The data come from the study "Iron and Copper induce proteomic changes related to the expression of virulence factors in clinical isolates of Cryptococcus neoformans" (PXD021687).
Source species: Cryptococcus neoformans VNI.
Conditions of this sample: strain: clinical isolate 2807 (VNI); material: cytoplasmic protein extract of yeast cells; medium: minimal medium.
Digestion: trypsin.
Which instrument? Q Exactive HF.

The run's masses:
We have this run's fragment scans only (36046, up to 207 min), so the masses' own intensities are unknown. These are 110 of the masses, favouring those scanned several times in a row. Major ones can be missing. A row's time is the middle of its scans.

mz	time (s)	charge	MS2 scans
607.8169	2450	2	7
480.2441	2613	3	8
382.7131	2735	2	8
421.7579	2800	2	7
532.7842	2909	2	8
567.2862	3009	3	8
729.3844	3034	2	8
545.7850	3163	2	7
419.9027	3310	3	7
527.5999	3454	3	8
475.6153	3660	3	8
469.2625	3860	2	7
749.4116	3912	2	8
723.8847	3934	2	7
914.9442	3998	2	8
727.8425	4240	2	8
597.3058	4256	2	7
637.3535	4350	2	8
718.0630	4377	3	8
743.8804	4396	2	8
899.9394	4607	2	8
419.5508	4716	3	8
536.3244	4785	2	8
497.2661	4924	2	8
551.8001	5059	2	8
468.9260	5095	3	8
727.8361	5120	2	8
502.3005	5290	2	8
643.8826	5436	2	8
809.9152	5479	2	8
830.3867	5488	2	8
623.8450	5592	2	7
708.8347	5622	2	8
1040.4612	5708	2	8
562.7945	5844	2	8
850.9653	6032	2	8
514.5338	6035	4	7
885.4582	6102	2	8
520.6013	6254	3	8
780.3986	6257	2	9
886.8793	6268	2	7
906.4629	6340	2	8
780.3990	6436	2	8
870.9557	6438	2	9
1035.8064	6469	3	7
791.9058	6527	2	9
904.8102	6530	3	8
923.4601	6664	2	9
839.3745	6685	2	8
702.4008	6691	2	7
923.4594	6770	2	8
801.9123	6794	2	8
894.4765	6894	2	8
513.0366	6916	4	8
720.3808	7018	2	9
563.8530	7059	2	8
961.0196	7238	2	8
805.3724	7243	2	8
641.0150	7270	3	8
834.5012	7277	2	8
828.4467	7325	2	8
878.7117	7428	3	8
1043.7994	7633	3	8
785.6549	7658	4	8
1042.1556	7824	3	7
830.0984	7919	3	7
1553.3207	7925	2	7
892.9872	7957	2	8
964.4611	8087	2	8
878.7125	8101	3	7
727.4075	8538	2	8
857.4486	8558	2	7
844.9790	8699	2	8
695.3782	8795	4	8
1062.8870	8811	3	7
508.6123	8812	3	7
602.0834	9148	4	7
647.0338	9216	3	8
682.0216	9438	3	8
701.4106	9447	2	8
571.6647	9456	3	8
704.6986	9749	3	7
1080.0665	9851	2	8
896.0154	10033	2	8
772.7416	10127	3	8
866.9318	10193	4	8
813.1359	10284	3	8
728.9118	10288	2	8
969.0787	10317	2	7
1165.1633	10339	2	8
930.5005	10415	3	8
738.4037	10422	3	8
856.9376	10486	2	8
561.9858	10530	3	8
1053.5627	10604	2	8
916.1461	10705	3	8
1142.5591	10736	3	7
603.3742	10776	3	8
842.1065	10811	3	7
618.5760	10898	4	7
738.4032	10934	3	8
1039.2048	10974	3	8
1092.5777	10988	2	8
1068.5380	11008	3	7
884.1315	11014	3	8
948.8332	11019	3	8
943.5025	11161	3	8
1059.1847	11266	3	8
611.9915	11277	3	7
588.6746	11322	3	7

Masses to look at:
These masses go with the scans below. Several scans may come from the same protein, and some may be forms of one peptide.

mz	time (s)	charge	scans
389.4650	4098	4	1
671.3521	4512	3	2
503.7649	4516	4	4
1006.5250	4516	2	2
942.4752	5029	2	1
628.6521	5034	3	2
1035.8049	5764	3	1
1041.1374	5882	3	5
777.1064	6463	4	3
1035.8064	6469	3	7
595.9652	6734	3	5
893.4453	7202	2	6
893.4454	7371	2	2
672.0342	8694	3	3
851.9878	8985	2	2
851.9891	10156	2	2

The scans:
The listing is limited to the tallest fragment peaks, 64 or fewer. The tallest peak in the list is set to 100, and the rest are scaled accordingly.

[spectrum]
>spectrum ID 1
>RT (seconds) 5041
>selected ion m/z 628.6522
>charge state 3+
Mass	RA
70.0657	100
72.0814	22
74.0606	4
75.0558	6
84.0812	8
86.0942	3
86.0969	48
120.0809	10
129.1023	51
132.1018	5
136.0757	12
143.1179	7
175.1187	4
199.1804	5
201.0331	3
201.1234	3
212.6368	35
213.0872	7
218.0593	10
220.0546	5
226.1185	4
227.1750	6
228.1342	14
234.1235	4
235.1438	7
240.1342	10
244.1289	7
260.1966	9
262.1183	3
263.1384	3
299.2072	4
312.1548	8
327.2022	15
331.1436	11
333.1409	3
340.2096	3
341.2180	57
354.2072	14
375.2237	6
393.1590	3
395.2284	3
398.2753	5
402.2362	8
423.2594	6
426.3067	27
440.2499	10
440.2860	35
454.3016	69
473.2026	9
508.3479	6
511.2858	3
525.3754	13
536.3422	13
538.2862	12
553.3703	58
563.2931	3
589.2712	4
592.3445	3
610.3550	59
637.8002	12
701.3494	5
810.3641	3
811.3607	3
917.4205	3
Leading candidate: GLKPDVPPYDTYYDKL
Conf.: 99%
Source protein: Elongation factor 2 (CNAG_06840, J9VJJ6)
Matched peaks: 132.10 -> y1, 260.20 -> y2, 375.22 -> y3, 538.29 -> y4, 701.35 -> y5, 917.42 -> y7, 589.27 -> y9++, 637.80 -> y10++, 299.21 -> b3, 511.29 -> b5, 610.36 -> b6, 354.21 -> b7++, 592.34 -> b6-H2O, 143.12 -> a2, 312.15 -> PDV internal, 440.25 -> KPDV internal, 473.20 -> PPYD internal, 70.07 -> immonium P, 72.08 -> immonium V, 74.06 -> immonium T, 84.08 -> immonium K-NH3, 86.10 -> immonium L/I, 136.08 -> immonium Y

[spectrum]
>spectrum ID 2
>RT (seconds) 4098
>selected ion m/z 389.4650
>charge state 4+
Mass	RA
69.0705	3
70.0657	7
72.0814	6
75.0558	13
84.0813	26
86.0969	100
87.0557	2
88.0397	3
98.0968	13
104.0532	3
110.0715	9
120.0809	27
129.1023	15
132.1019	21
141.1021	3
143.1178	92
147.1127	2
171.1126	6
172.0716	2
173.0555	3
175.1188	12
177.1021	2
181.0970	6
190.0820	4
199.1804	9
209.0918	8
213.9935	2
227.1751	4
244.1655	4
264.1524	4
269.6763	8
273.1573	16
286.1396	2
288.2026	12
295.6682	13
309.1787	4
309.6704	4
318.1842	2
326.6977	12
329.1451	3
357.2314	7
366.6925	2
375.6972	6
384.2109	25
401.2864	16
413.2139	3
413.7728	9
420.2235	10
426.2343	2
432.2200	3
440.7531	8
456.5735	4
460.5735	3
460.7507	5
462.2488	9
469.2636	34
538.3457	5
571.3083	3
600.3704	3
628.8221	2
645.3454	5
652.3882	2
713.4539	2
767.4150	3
Leading candidate: not identified

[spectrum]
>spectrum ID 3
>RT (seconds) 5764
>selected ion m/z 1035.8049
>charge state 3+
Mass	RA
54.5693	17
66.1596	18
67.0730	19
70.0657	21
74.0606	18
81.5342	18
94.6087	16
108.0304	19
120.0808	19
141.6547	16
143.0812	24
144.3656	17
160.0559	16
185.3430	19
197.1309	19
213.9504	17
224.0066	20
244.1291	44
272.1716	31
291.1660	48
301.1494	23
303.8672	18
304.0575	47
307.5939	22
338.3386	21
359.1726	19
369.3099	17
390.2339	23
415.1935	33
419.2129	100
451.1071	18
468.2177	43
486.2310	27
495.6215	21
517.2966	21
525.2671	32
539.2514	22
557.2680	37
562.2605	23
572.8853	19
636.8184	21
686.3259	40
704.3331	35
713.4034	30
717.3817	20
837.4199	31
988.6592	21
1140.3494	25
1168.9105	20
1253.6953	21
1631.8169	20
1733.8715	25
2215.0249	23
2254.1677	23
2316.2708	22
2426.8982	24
Leading candidate: AATGGQAFPQAVFDHWEEMNSNPTEVGSK
Conf.: 90%
Source protein: Elongation factor 2 (CNAG_06840, J9VJJ6)
Matched peaks: 74.06 -> y1++, 291.17 -> y3, 390.23 -> y4, 717.38 -> y7, 143.08 -> b2, 244.13 -> b3, 301.15 -> b4, 486.23 -> b6, 557.27 -> b7, 704.33 -> b8, 468.22 -> b6-H2O, 539.25 -> b7-H2O, 686.33 -> b8-H2O, 70.07 -> immonium P, 120.08 -> immonium F

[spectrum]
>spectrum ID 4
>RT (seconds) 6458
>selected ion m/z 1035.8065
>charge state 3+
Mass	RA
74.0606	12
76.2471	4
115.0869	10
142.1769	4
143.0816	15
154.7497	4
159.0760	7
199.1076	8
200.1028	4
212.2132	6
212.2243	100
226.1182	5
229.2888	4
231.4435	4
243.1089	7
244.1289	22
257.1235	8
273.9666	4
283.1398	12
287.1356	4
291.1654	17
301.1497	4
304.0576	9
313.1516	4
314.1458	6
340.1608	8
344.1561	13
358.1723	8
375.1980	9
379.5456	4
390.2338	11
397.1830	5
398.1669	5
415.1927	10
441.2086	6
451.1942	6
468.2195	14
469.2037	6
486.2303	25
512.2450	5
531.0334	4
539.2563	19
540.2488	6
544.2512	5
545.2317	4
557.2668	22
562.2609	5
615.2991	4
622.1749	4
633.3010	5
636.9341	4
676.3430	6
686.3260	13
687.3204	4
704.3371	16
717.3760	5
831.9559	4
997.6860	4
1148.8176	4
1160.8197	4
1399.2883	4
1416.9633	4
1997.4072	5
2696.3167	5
Same precursor as scan 3, but 12 min later. The peaks in common include that scan's b4, b6, b7, b8, y1++, y3, y4 and y7.
Leading candidate: AATGGQAFPQAVFDHWEEMNSNPTEVGSK
Conf.: 90%
Source protein: Elongation factor 2 (CNAG_06840, J9VJJ6)
Matched peaks: 74.06 -> y1++, 291.17 -> y3, 390.23 -> y4, 717.38 -> y7, 143.08 -> b2, 244.13 -> b3, 301.15 -> b4, 358.17 -> b5, 486.23 -> b6, 557.27 -> b7, 704.34 -> b8, 226.12 -> b3-H2O, 283.14 -> b4-H2O, 340.16 -> b5-H2O, 468.22 -> b6-H2O, 469.20 -> b6-NH3, 539.26 -> b7-H2O, 686.33 -> b8-H2O, 115.09 -> a2, 676.34 -> a8, 159.08 -> TG internal, 199.11 -> PT internal, 200.10 -> QA internal, 243.11 -> GGQ internal, 257.12 -> GQA internal, 287.14 -> ATGG internal, 313.15 -> NPT internal, 314.15 -> GGQA internal, 344.16 -> TGGQ internal

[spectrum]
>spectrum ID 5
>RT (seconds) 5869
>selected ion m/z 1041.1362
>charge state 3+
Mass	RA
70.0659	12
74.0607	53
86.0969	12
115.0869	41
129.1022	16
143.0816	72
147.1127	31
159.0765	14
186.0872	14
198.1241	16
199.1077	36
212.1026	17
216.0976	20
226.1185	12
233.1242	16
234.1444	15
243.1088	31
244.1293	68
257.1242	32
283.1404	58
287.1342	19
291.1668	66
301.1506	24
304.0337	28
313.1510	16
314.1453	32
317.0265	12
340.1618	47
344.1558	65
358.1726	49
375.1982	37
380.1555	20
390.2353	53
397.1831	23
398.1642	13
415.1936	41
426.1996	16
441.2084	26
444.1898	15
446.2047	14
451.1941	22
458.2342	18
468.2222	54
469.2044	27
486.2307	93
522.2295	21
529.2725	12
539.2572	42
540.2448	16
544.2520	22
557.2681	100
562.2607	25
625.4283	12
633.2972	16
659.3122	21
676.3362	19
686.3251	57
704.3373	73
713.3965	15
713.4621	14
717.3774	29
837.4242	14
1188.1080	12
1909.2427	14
Compared with scan 4, this peptide measures about 15.99 Da heavier. Recurring here: that scan's b5, b6, b7, b8, y1++, y3, y4 and y7.
Leading candidate: AATGGQAFPQAVFDHWEEM[+15.9949]NSNPTEVGSK
Conf.: 90%
Source protein: Elongation factor 2 (CNAG_06840, J9VJJ6)
Matched peaks: 147.11 -> y1, 74.06 -> y1++, 234.14 -> y2, 291.17 -> y3, 390.24 -> y4, 717.38 -> y7, 143.08 -> b2, 244.13 -> b3, 301.15 -> b4, 358.17 -> b5, 486.23 -> b6, 557.27 -> b7, 704.34 -> b8, 129.10 -> y1-H2O, 226.12 -> b3-H2O, 283.14 -> b4-H2O, 340.16 -> b5-H2O, 468.22 -> b6-H2O, 469.20 -> b6-NH3, 539.26 -> b7-H2O, 540.24 -> b7-NH3, 686.33 -> b8-H2O, 115.09 -> a2, 458.23 -> a6, 529.27 -> a7, 159.08 -> TG internal, 186.09 -> GQ internal, 199.11 -> PT internal, 212.10 -> NP internal, 216.10 -> TGG internal, 243.11 -> GGQ internal, 257.12 -> GQA internal, 287.13 -> ATGG internal, 313.15 -> NPT internal, 314.15 -> GGQA internal, 344.16 -> TGGQ internal, 70.07 -> immonium P

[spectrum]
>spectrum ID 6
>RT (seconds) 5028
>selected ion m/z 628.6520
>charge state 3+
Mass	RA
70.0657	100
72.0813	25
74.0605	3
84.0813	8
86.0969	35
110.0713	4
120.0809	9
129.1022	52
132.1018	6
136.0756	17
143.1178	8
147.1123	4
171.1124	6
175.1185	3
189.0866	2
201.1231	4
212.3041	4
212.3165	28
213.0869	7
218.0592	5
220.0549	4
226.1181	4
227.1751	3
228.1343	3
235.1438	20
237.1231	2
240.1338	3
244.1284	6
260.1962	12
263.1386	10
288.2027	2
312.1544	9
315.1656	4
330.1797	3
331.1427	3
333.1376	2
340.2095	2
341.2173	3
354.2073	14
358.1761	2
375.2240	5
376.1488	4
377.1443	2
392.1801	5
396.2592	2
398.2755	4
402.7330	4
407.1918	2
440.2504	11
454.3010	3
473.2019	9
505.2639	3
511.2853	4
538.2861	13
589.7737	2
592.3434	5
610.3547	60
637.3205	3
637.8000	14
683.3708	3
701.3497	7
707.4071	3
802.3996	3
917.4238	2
The same precursor as scan 1 and at about the same time. Recurring here: scan 1's b7++, y1, y2, y3, y4, y5, y7 and y10++.
Leading candidate: GLKPDVPPYDTYYDKL
Conf.: 99%
Source protein: Elongation factor 2 (CNAG_06840, J9VJJ6)
Matched peaks: 132.10 -> y1, 260.20 -> y2, 375.22 -> y3, 538.29 -> y4, 701.35 -> y5, 802.40 -> y6, 917.42 -> y7, 637.80 -> y10++, 171.11 -> b2, 396.26 -> b4, 511.29 -> b5, 610.35 -> b6, 707.41 -> b7, 354.21 -> b7++, 402.73 -> b8++, 592.34 -> b6-H2O, 143.12 -> a2, 213.09 -> PD internal, 244.13 -> DK internal, 312.15 -> PDV internal, 358.18 -> PPY internal, 376.15 -> PYD internal, 407.19 -> YDK internal, 440.25 -> KPDV internal, 473.20 -> PPYD internal, 70.07 -> immonium P, 72.08 -> immonium V, 74.06 -> immonium T, 84.08 -> immonium K-NH3, 86.10 -> immonium L/I, 136.08 -> immonium Y

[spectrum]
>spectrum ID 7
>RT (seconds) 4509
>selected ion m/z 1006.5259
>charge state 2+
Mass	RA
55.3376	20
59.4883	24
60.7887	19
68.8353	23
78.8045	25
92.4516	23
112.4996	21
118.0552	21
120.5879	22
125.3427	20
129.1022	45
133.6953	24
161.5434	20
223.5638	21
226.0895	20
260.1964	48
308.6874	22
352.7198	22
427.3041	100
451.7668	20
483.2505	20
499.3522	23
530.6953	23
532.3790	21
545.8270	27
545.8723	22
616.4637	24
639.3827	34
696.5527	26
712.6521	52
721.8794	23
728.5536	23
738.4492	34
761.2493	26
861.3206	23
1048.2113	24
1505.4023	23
Against scan 1, the neutral mass is about 128.10 Da heavier. Shared peaks include scan 1's y2. Shifted by that mass: that scan's b3 to 427.30 (b4 here), b5 to 639.38 (b6 here), b6 to 738.45 (b7 here).
Leading candidate: KGLKPDVPPYDTYYDKL
Conf.: 90%
Source protein: Elongation factor 2 (CNAG_06840, J9VJJ6)
Matched peaks: 260.20 -> y2, 427.30 -> b4, 639.38 -> b6, 738.45 -> b7

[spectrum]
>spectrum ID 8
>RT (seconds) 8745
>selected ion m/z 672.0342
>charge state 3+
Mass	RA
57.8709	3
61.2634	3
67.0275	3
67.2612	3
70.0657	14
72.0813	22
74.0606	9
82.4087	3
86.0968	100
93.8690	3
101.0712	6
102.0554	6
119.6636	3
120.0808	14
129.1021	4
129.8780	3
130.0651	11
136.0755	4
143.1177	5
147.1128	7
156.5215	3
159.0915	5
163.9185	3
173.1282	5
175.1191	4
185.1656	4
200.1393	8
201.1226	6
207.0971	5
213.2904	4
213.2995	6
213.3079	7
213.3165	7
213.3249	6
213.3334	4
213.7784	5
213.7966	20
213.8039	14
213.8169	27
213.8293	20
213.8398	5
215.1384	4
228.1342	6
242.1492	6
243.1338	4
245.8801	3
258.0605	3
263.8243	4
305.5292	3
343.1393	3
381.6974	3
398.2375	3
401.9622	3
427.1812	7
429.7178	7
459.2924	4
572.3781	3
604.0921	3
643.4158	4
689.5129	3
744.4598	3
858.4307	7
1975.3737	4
Leading candidate: none found

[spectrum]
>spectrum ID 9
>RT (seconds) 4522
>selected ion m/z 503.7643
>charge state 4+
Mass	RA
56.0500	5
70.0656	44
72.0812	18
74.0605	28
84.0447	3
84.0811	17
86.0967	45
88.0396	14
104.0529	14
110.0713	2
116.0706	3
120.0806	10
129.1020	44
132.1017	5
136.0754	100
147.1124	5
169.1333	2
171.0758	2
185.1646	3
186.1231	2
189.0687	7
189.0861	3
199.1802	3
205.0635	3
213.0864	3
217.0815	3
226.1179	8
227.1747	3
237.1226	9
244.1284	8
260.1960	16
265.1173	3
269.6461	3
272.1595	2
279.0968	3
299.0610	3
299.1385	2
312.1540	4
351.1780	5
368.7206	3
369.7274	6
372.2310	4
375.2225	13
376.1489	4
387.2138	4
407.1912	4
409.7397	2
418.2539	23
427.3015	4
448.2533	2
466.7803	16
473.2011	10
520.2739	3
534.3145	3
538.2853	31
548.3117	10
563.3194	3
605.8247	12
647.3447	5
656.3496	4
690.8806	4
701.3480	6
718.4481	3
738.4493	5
The same neutral mass as scan 7, at another charge and at about the same time. Recurring here: that scan's b4, b7 and y2.
Leading candidate: KGLKPDVPPYDTYYDKL
Conf.: 99%
Source protein: Elongation factor 2 (CNAG_06840, J9VJJ6)
Matched peaks: 132.10 -> y1, 260.20 -> y2, 375.22 -> y3, 538.29 -> y4, 269.65 -> y4++, 701.35 -> y5, 351.18 -> y5++, 186.12 -> b2, 427.30 -> b4, 738.45 -> b7, 369.73 -> b7++, 418.25 -> b8++, 466.78 -> b9++, 548.31 -> b10++, 605.82 -> b11++, 656.35 -> b12++, 520.27 -> y4-H2O, 409.74 -> b8-NH3++, 647.34 -> b12-H2O++, 189.09 -> DT-CO internal, 213.09 -> PD internal, 217.08 -> DT internal, 237.12 -> TY-CO internal, 244.13 -> DK internal, 265.12 -> TY internal, 279.10 -> YD internal, 312.15 -> PDV internal, 376.15 -> PYD internal, 407.19 -> YDK internal, 473.20 -> PPYD internal, 70.07 -> immonium P, 72.08 -> immonium V, 74.06 -> immonium T, 84.08 -> immonium K-NH3, 86.10 -> immonium L/I, 88.04 -> immonium D, 136.08 -> immonium Y

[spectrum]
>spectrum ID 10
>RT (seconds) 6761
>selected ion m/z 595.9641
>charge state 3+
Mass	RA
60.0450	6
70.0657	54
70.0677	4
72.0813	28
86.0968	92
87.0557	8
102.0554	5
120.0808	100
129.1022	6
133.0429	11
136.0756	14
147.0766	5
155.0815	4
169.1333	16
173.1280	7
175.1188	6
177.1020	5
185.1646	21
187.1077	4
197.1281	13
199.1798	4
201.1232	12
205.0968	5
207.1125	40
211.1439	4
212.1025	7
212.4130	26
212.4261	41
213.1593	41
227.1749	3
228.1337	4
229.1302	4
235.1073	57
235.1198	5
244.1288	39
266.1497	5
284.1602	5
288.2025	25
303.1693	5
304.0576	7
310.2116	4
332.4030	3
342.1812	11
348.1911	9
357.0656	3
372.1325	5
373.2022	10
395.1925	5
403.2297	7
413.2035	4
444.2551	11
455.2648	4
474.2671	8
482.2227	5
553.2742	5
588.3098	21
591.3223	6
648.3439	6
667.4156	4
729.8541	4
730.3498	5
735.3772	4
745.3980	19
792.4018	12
Leading candidate: AYLPVSESFGFNADLR
Conf.: 99%
Source protein: Elongation factor 2 (CNAG_06840, J9VJJ6)
Matched peaks: 175.12 -> y1, 288.20 -> y2, 403.23 -> y3, 474.27 -> y4, 588.31 -> y5, 735.38 -> y6, 792.40 -> y7, 235.11 -> b2, 348.19 -> b3, 207.11 -> a2, 169.13 -> PV-CO internal, 177.10 -> FG-CO internal, 187.11 -> VS internal, 197.13 -> PV internal, 205.10 -> FG internal, 211.14 -> LP internal, 266.15 -> PVS-H2O internal, 284.16 -> PVS internal, 310.21 -> LPV internal, 413.20 -> PVSE internal, 60.05 -> immonium S, 70.07 -> immonium P, 72.08 -> immonium V, 86.10 -> immonium L/I, 87.06 -> immonium N, 102.06 -> immonium E, 120.08 -> immonium F, 136.08 -> immonium Y
Looks chimeric with: LVLPPFPNC[+57.0215]PGFATPR (3+, m/z 594.98): 213.16 -> b2, 444.26 -> y4, 591.32 -> y5, 648.34 -> y6, 667.42 -> b6, 745.40 -> y7

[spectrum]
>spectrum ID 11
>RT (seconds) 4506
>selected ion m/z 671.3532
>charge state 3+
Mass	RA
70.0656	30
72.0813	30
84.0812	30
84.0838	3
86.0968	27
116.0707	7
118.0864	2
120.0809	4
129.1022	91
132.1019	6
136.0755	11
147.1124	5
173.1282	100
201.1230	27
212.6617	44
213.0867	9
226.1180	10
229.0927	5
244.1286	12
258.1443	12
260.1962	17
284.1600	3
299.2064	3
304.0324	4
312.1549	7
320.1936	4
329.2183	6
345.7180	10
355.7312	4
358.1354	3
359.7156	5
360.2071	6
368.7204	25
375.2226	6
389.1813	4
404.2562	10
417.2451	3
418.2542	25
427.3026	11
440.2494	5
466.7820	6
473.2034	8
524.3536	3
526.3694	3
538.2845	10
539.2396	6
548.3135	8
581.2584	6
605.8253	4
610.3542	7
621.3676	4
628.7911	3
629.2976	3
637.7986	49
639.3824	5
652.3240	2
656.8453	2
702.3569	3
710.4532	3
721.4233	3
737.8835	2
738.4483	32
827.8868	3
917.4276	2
Same neutral mass as scan 7, at another charge and at about the same time. Recurring here: that scan's b4, b6, b7 and y2.
Leading candidate: KGLKPDVPPYDTYYDKL
Conf.: 99%
Source protein: Elongation factor 2 (CNAG_06840, J9VJJ6)
Matched peaks: 132.10 -> y1, 260.20 -> y2, 375.22 -> y3, 538.28 -> y4, 917.43 -> y7, 637.80 -> y10++, 299.21 -> b3, 427.30 -> b4, 524.35 -> b5, 639.38 -> b6, 320.19 -> b6++, 738.45 -> b7, 418.25 -> b8++, 466.78 -> b9++, 548.31 -> b10++, 605.83 -> b11++, 737.88 -> b13++, 628.79 -> y10-H2O++, 621.37 -> b6-H2O, 721.42 -> b7-NH3, 710.45 -> a7, 312.15 -> PDV internal, 440.25 -> KPDV internal, 473.20 -> PPYD internal, 70.07 -> immonium P, 72.08 -> immonium V, 84.08 -> immonium K-NH3, 86.10 -> immonium L/I, 136.08 -> immonium Y, 629.30 -> y10-H2O++ iso1

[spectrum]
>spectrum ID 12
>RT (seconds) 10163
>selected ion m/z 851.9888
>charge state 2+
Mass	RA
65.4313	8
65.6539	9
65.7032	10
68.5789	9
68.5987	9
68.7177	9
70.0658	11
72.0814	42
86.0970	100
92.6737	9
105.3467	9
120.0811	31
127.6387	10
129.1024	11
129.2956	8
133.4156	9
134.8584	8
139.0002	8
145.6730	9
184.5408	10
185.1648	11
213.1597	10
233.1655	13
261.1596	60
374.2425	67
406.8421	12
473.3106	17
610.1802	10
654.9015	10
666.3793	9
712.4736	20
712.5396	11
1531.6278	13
Leading candidate: none found

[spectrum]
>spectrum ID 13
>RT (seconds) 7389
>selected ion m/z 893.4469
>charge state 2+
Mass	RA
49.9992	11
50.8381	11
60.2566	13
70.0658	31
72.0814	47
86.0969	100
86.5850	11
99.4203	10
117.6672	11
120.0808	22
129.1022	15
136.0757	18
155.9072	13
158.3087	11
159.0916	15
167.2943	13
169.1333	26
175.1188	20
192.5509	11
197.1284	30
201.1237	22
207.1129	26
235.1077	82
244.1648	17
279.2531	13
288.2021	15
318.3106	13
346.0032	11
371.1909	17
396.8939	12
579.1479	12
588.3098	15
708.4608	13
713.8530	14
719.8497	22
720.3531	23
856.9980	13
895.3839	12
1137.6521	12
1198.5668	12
The same neutral mass as scan 10, in a different charge state, but 10 min later. Shared peaks include scan 10's b2, y1, y2 and y5.
Leading candidate: AYLPVSESFGFNADLR
Conf.: 90%
Source protein: Elongation factor 2 (CNAG_06840, J9VJJ6)
Matched peaks: 175.12 -> y1, 288.20 -> y2, 588.31 -> y5, 719.85 -> y13++, 235.11 -> b2, 1198.57 -> b11, 207.11 -> a2, 169.13 -> PV-CO internal, 197.13 -> PV internal, 70.07 -> immonium P, 72.08 -> immonium V, 86.10 -> immonium L/I, 120.08 -> immonium F, 136.08 -> immonium Y, 720.35 -> y13++ iso1

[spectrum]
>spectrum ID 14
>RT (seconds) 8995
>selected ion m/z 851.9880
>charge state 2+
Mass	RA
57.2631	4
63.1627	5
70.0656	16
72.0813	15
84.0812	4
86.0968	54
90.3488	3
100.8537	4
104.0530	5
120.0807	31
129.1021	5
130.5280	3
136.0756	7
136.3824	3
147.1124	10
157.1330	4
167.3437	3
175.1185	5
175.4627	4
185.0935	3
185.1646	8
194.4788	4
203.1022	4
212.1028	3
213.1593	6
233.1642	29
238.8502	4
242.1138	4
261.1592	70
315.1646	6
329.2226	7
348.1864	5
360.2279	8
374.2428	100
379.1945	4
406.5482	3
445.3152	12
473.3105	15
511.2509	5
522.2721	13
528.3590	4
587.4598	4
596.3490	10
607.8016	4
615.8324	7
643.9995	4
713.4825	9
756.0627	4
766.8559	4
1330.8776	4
Leading candidate: FIIVPDLLAQAPMFK
Conf.: 30%
Source protein: Small nuclear ribonucleoprotein Sm D3 (CNAG_04050, J9VPD3), if the peptide is right
Matched peaks: 147.11 -> y1, 522.27 -> y4, 615.83 -> y11++, 261.16 -> b2, 374.24 -> b3, 473.31 -> b4, 129.10 -> y1-H2O, 233.16 -> a2, 445.32 -> a4, 185.16 -> IV-CO internal, 213.16 -> IV internal, 70.07 -> immonium P, 72.08 -> immonium V, 84.08 -> immonium K-NH3, 86.10 -> immonium L/I, 104.05 -> immonium M, 120.08 -> immonium F

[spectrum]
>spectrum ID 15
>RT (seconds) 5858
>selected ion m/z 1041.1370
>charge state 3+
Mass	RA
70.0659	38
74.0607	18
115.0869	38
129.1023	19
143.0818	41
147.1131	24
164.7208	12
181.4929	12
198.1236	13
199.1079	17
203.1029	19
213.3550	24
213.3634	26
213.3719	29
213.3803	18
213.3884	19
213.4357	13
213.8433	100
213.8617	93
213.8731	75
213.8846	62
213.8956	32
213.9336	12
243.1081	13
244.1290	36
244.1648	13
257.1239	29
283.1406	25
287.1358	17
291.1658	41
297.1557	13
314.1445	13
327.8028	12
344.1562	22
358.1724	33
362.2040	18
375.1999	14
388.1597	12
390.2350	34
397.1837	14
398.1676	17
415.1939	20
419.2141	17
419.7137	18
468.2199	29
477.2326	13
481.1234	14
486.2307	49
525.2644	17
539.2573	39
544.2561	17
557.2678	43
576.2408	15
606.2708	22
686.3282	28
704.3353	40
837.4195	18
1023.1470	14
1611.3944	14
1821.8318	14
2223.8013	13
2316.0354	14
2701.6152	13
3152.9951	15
The same precursor as scan 5 and at about the same time. Recurring here: that scan's b5, b6, b7, b8, y1, y1++, y3 and y4.
Leading candidate: AATGGQAFPQAVFDHWEEM[+15.9949]NSNPTEVGSK
Conf.: 90%
Source protein: Elongation factor 2 (CNAG_06840, J9VJJ6)
Matched peaks: 147.11 -> y1, 74.06 -> y1++, 291.17 -> y3, 390.24 -> y4, 143.08 -> b2, 244.13 -> b3, 358.17 -> b5, 486.23 -> b6, 557.27 -> b7, 704.34 -> b8, 129.10 -> y1-H2O, 283.14 -> b4-H2O, 468.22 -> b6-H2O, 539.26 -> b7-H2O, 686.33 -> b8-H2O, 115.09 -> a2, 243.11 -> GGQ internal, 257.12 -> GQA internal, 287.14 -> ATGG internal, 297.16 -> PQA internal, 314.14 -> GGQA internal, 344.16 -> TGGQ internal, 70.07 -> immonium P

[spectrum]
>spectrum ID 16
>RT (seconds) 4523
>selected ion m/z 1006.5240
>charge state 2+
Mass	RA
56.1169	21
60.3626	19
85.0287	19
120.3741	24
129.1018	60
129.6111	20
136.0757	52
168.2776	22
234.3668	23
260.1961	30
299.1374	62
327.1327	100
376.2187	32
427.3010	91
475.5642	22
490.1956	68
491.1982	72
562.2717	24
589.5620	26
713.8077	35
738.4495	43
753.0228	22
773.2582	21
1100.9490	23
The same precursor as scan 7 and at about the same time. Shared peaks include scan 7's b4, b7 and y2.
Leading candidate: KGLKPDVPPYDTYYDKL
Conf.: 60%
Source protein: Elongation factor 2 (CNAG_06840, J9VJJ6), if the peptide is right
Matched peaks: 260.20 -> y2, 427.30 -> b4, 738.45 -> b7, 136.08 -> immonium Y

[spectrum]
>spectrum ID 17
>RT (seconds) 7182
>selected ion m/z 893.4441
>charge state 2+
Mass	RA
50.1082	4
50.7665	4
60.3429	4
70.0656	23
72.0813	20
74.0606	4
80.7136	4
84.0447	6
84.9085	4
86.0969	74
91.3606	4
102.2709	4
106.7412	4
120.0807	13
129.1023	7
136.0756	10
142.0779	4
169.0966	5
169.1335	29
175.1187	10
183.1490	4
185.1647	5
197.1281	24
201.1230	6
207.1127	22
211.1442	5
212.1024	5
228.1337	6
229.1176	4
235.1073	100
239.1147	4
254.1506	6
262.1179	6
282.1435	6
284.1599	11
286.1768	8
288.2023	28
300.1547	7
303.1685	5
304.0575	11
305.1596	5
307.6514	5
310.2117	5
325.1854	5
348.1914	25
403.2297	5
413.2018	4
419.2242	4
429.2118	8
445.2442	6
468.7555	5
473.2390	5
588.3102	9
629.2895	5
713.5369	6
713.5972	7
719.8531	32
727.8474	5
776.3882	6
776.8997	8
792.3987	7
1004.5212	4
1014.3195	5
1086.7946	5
Same neutral mass as scan 10, in a different charge state, but 7 min later. The peaks in common include scan 10's b2, b3, y1, y2, y3, y5 and y7.
Leading candidate: AYLPVSESFGFNADLR
Conf.: 99%
Source protein: Elongation factor 2 (CNAG_06840, J9VJJ6)
Matched peaks: 175.12 -> y1, 288.20 -> y2, 403.23 -> y3, 588.31 -> y5, 792.40 -> y7, 719.85 -> y13++, 776.39 -> y14++, 235.11 -> b2, 348.19 -> b3, 445.24 -> b4, 207.11 -> a2, 169.13 -> PV-CO internal, 183.15 -> LP-CO internal, 197.13 -> PV internal, 201.12 -> DL-CO internal, 211.14 -> LP internal, 229.12 -> DL internal, 262.12 -> FN internal, 284.16 -> PVS internal, 300.15 -> ADL internal, 310.21 -> LPV internal, 413.20 -> PVSE internal, 70.07 -> immonium P, 72.08 -> immonium V, 84.04 -> immonium E-H2O, 86.10 -> immonium L/I, 120.08 -> immonium F, 136.08 -> immonium Y

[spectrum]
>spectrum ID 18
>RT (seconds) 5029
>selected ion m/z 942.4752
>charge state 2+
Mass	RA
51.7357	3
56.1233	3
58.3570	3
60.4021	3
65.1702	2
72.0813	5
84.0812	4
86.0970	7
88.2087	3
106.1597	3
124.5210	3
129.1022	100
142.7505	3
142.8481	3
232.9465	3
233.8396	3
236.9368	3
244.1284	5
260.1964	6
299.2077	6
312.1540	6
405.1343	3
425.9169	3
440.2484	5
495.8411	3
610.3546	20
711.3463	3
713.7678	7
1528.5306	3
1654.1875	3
The same neutral mass as scan 1, at another charge and at about the same time. Shared peaks include scan 1's b3, b6 and y2.
Leading candidate: GLKPDVPPYDTYYDKL
Conf.: 60%
Source protein: Elongation factor 2 (CNAG_06840, J9VJJ6), if the peptide is right
Matched peaks: 260.20 -> y2, 299.21 -> b3, 610.35 -> b6, 72.08 -> immonium V, 84.08 -> immonium K-NH3, 86.10 -> immonium L/I

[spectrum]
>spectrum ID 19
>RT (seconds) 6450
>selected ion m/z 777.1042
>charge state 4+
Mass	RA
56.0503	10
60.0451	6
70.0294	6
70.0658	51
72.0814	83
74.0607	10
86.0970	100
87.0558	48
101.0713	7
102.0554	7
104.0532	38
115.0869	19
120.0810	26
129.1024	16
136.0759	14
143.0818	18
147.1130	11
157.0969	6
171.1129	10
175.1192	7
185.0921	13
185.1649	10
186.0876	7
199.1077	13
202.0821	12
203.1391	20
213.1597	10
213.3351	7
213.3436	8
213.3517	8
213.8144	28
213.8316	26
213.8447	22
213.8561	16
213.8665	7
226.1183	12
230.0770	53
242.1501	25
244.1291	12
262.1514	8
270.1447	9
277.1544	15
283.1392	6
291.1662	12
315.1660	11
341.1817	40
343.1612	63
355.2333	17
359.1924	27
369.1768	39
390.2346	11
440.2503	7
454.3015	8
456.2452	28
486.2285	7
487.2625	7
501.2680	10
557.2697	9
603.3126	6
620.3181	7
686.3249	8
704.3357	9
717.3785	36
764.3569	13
Same neutral mass as scan 3, at another charge, but 11 min later. Recurring here: scan 3's b3, b6, b7, b8, y1++, y3, y4 and y7.
Leading candidate: AATGGQAFPQAVFDHWEEMNSNPTEVGSK
Conf.: 90%
Source protein: Elongation factor 2 (CNAG_06840, J9VJJ6)
Matched peaks: 147.11 -> y1, 74.06 -> y1++, 291.17 -> y3, 390.23 -> y4, 717.38 -> y7, 359.19 -> y7++, 143.08 -> b2, 244.13 -> b3, 486.23 -> b6, 557.27 -> b7, 704.34 -> b8, 129.10 -> y1-H2O, 501.27 -> y5-H2O, 226.12 -> b3-H2O, 283.14 -> b4-H2O, 686.32 -> b8-H2O, 115.09 -> a2, 60.05 -> immonium S, 70.07 -> immonium P, 72.08 -> immonium V, 87.06 -> immonium N, 101.07 -> immonium Q, 102.06 -> immonium E, 104.05 -> immonium M, 120.08 -> immonium F

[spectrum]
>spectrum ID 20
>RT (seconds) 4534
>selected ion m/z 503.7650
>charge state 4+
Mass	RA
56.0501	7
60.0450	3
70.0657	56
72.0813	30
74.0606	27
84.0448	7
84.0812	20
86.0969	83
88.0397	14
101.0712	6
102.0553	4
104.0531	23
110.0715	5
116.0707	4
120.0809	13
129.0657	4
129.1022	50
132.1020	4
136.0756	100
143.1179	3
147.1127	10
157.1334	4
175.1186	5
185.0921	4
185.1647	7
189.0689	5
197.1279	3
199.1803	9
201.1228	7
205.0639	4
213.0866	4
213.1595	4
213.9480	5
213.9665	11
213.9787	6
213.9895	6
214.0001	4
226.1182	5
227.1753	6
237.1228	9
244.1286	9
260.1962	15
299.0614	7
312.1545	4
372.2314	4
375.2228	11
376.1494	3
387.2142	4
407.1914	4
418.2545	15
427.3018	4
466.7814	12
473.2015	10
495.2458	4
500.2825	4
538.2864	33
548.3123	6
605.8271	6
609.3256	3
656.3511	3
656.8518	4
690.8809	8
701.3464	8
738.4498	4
The same precursor as scan 9 and at about the same time. Recurring here: scan 9's b10++, b11++, b12++, y1, y2, y3, y4 and y5.
Leading candidate: KGLKPDVPPYDTYYDKL
Conf.: 99%
Source protein: Elongation factor 2 (CNAG_06840, J9VJJ6)
Matched peaks: 132.10 -> y1, 260.20 -> y2, 375.22 -> y3, 538.29 -> y4, 701.35 -> y5, 427.30 -> b4, 738.45 -> b7, 418.25 -> b8++, 466.78 -> b9++, 548.31 -> b10++, 605.83 -> b11++, 656.35 -> b12++, 185.09 -> PD-CO internal, 197.13 -> VP internal, 213.09 -> PD internal, 244.13 -> DK internal, 312.15 -> PDV internal, 376.15 -> PYD internal, 407.19 -> YDK internal, 473.20 -> PPYD internal, 70.07 -> immonium P, 72.08 -> immonium V, 74.06 -> immonium T, 84.08 -> immonium K-NH3, 86.10 -> immonium L/I, 88.04 -> immonium D, 136.08 -> immonium Y, 656.85 -> b12++ iso1

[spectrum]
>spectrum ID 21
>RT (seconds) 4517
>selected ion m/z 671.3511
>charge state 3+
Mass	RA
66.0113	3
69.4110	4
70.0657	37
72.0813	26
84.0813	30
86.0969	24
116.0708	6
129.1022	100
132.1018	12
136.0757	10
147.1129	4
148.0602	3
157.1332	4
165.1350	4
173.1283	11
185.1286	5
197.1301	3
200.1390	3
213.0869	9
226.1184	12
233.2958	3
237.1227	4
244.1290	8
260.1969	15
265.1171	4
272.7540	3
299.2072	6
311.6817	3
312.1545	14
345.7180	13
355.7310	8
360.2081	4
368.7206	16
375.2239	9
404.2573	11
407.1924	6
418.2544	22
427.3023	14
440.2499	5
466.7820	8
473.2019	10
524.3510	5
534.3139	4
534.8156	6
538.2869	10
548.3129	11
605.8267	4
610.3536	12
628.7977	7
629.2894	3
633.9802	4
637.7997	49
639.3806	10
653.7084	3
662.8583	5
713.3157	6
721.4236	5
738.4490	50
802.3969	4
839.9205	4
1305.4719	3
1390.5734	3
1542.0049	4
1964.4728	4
The same neutral mass as scan 20, in a different charge state and at about the same time. Recurring here: that scan's b8++, b9++, b10++, b11++, y1, y2, y3 and y4.
Leading candidate: KGLKPDVPPYDTYYDKL
Conf.: 99%
Source protein: Elongation factor 2 (CNAG_06840, J9VJJ6)
Matched peaks: 132.10 -> y1, 260.20 -> y2, 375.22 -> y3, 538.29 -> y4, 802.40 -> y6, 637.80 -> y10++, 299.21 -> b3, 427.30 -> b4, 524.35 -> b5, 639.38 -> b6, 738.45 -> b7, 418.25 -> b8++, 466.78 -> b9++, 548.31 -> b10++, 605.83 -> b11++, 628.80 -> y10-H2O++, 629.29 -> y10-NH3++, 311.68 -> b6-NH3++, 721.42 -> b7-NH3, 197.13 -> VP internal, 213.09 -> PD internal, 237.12 -> TY-CO internal, 244.13 -> DK internal, 265.12 -> TY internal, 312.15 -> PDV internal, 407.19 -> YDK internal, 440.25 -> KPDV internal, 473.20 -> PPYD internal, 70.07 -> immonium P, 72.08 -> immonium V, 84.08 -> immonium K-NH3, 86.10 -> immonium L/I, 136.08 -> immonium Y

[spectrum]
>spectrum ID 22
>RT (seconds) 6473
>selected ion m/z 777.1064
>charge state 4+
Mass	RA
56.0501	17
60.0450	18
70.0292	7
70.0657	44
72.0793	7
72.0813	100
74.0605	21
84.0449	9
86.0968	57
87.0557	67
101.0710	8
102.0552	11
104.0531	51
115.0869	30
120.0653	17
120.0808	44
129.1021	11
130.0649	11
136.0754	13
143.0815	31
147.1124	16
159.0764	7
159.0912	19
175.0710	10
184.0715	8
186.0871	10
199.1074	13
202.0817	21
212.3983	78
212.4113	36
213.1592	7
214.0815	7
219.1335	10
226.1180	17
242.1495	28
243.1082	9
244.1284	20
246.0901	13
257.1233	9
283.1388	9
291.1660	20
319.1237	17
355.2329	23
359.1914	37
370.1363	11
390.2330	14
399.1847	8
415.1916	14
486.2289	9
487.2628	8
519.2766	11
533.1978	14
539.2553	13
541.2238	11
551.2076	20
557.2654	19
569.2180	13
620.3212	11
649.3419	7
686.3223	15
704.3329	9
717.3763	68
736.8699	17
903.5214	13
The same neutral mass as scan 4, at another charge and at about the same time. The peaks in common include that scan's b3, b6, b7, b8, y1++, y3, y4 and y7.
Leading candidate: AATGGQAFPQAVFDHWEEMNSNPTEVGSK
Conf.: 90%
Source protein: Elongation factor 2 (CNAG_06840, J9VJJ6)
Matched peaks: 147.11 -> y1, 74.06 -> y1++, 291.17 -> y3, 390.23 -> y4, 519.28 -> y5, 620.32 -> y6, 717.38 -> y7, 359.19 -> y7++, 143.08 -> b2, 244.13 -> b3, 486.23 -> b6, 557.27 -> b7, 704.33 -> b8, 129.10 -> y1-H2O, 226.12 -> b3-H2O, 283.14 -> b4-H2O, 539.26 -> b7-H2O, 686.32 -> b8-H2O, 115.09 -> a2, 159.08 -> TG internal, 184.07 -> NS-H2O internal, 186.09 -> GQ internal, 199.11 -> PT internal, 202.08 -> NS internal, 243.11 -> GGQ internal, 246.09 -> MN internal, 257.12 -> GQA internal, 60.05 -> immonium S, 70.07 -> immonium P, 72.08 -> immonium V, 84.04 -> immonium E-H2O, 87.06 -> immonium N, 101.07 -> immonium Q, 102.06 -> immonium E, 104.05 -> immonium M, 120.08 -> immonium F, 159.09 -> immonium W

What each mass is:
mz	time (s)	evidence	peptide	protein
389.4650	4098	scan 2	unknown	-
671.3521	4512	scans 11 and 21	KGLKPDVPPYDTYYDKL	Elongation factor 2 (J9VJJ6)
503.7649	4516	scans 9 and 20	KGLKPDVPPYDTYYDKL	Elongation factor 2 (J9VJJ6)
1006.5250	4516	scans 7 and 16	KGLKPDVPPYDTYYDKL	Elongation factor 2 (J9VJJ6)
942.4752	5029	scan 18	GLKPDVPPYDTYYDKL (uncertain)	Elongation factor 2 (J9VJJ6), if the peptide is right
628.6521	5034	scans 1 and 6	GLKPDVPPYDTYYDKL	Elongation factor 2 (J9VJJ6)
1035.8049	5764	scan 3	AATGGQAFPQAVFDHWEEMNSNPTEVGSK	Elongation factor 2 (J9VJJ6)
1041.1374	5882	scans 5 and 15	AATGGQAFPQAVFDHWEEM[+15.9949]NSNPTEVGSK	Elongation factor 2 (J9VJJ6)
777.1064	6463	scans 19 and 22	AATGGQAFPQAVFDHWEEMNSNPTEVGSK	Elongation factor 2 (J9VJJ6)
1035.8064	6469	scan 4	AATGGQAFPQAVFDHWEEMNSNPTEVGSK	Elongation factor 2 (J9VJJ6)
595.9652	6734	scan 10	AYLPVSESFGFNADLR	Elongation factor 2 (J9VJJ6)
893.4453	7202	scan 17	AYLPVSESFGFNADLR	Elongation factor 2 (J9VJJ6)
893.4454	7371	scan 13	AYLPVSESFGFNADLR	Elongation factor 2 (J9VJJ6)
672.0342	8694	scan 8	unknown	-
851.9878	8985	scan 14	FIIVPDLLAQAPMFK (only a guess)	Small nuclear ribonucleoprotein Sm D3 (J9VPD3), if the peptide is right
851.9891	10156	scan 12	unknown	-

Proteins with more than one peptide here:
- Scans 1, 3, 4, 5, 6, 7, 9, 10, 11, 13, 15, 17, 19, 20, 21 and 22: 4 peptides of Elongation factor 2 (CNAG_06840, J9VJJ6). These scans cover residues 766-810 and 822-838 of its 838 residues. Scans 16 and 18 may belong here too.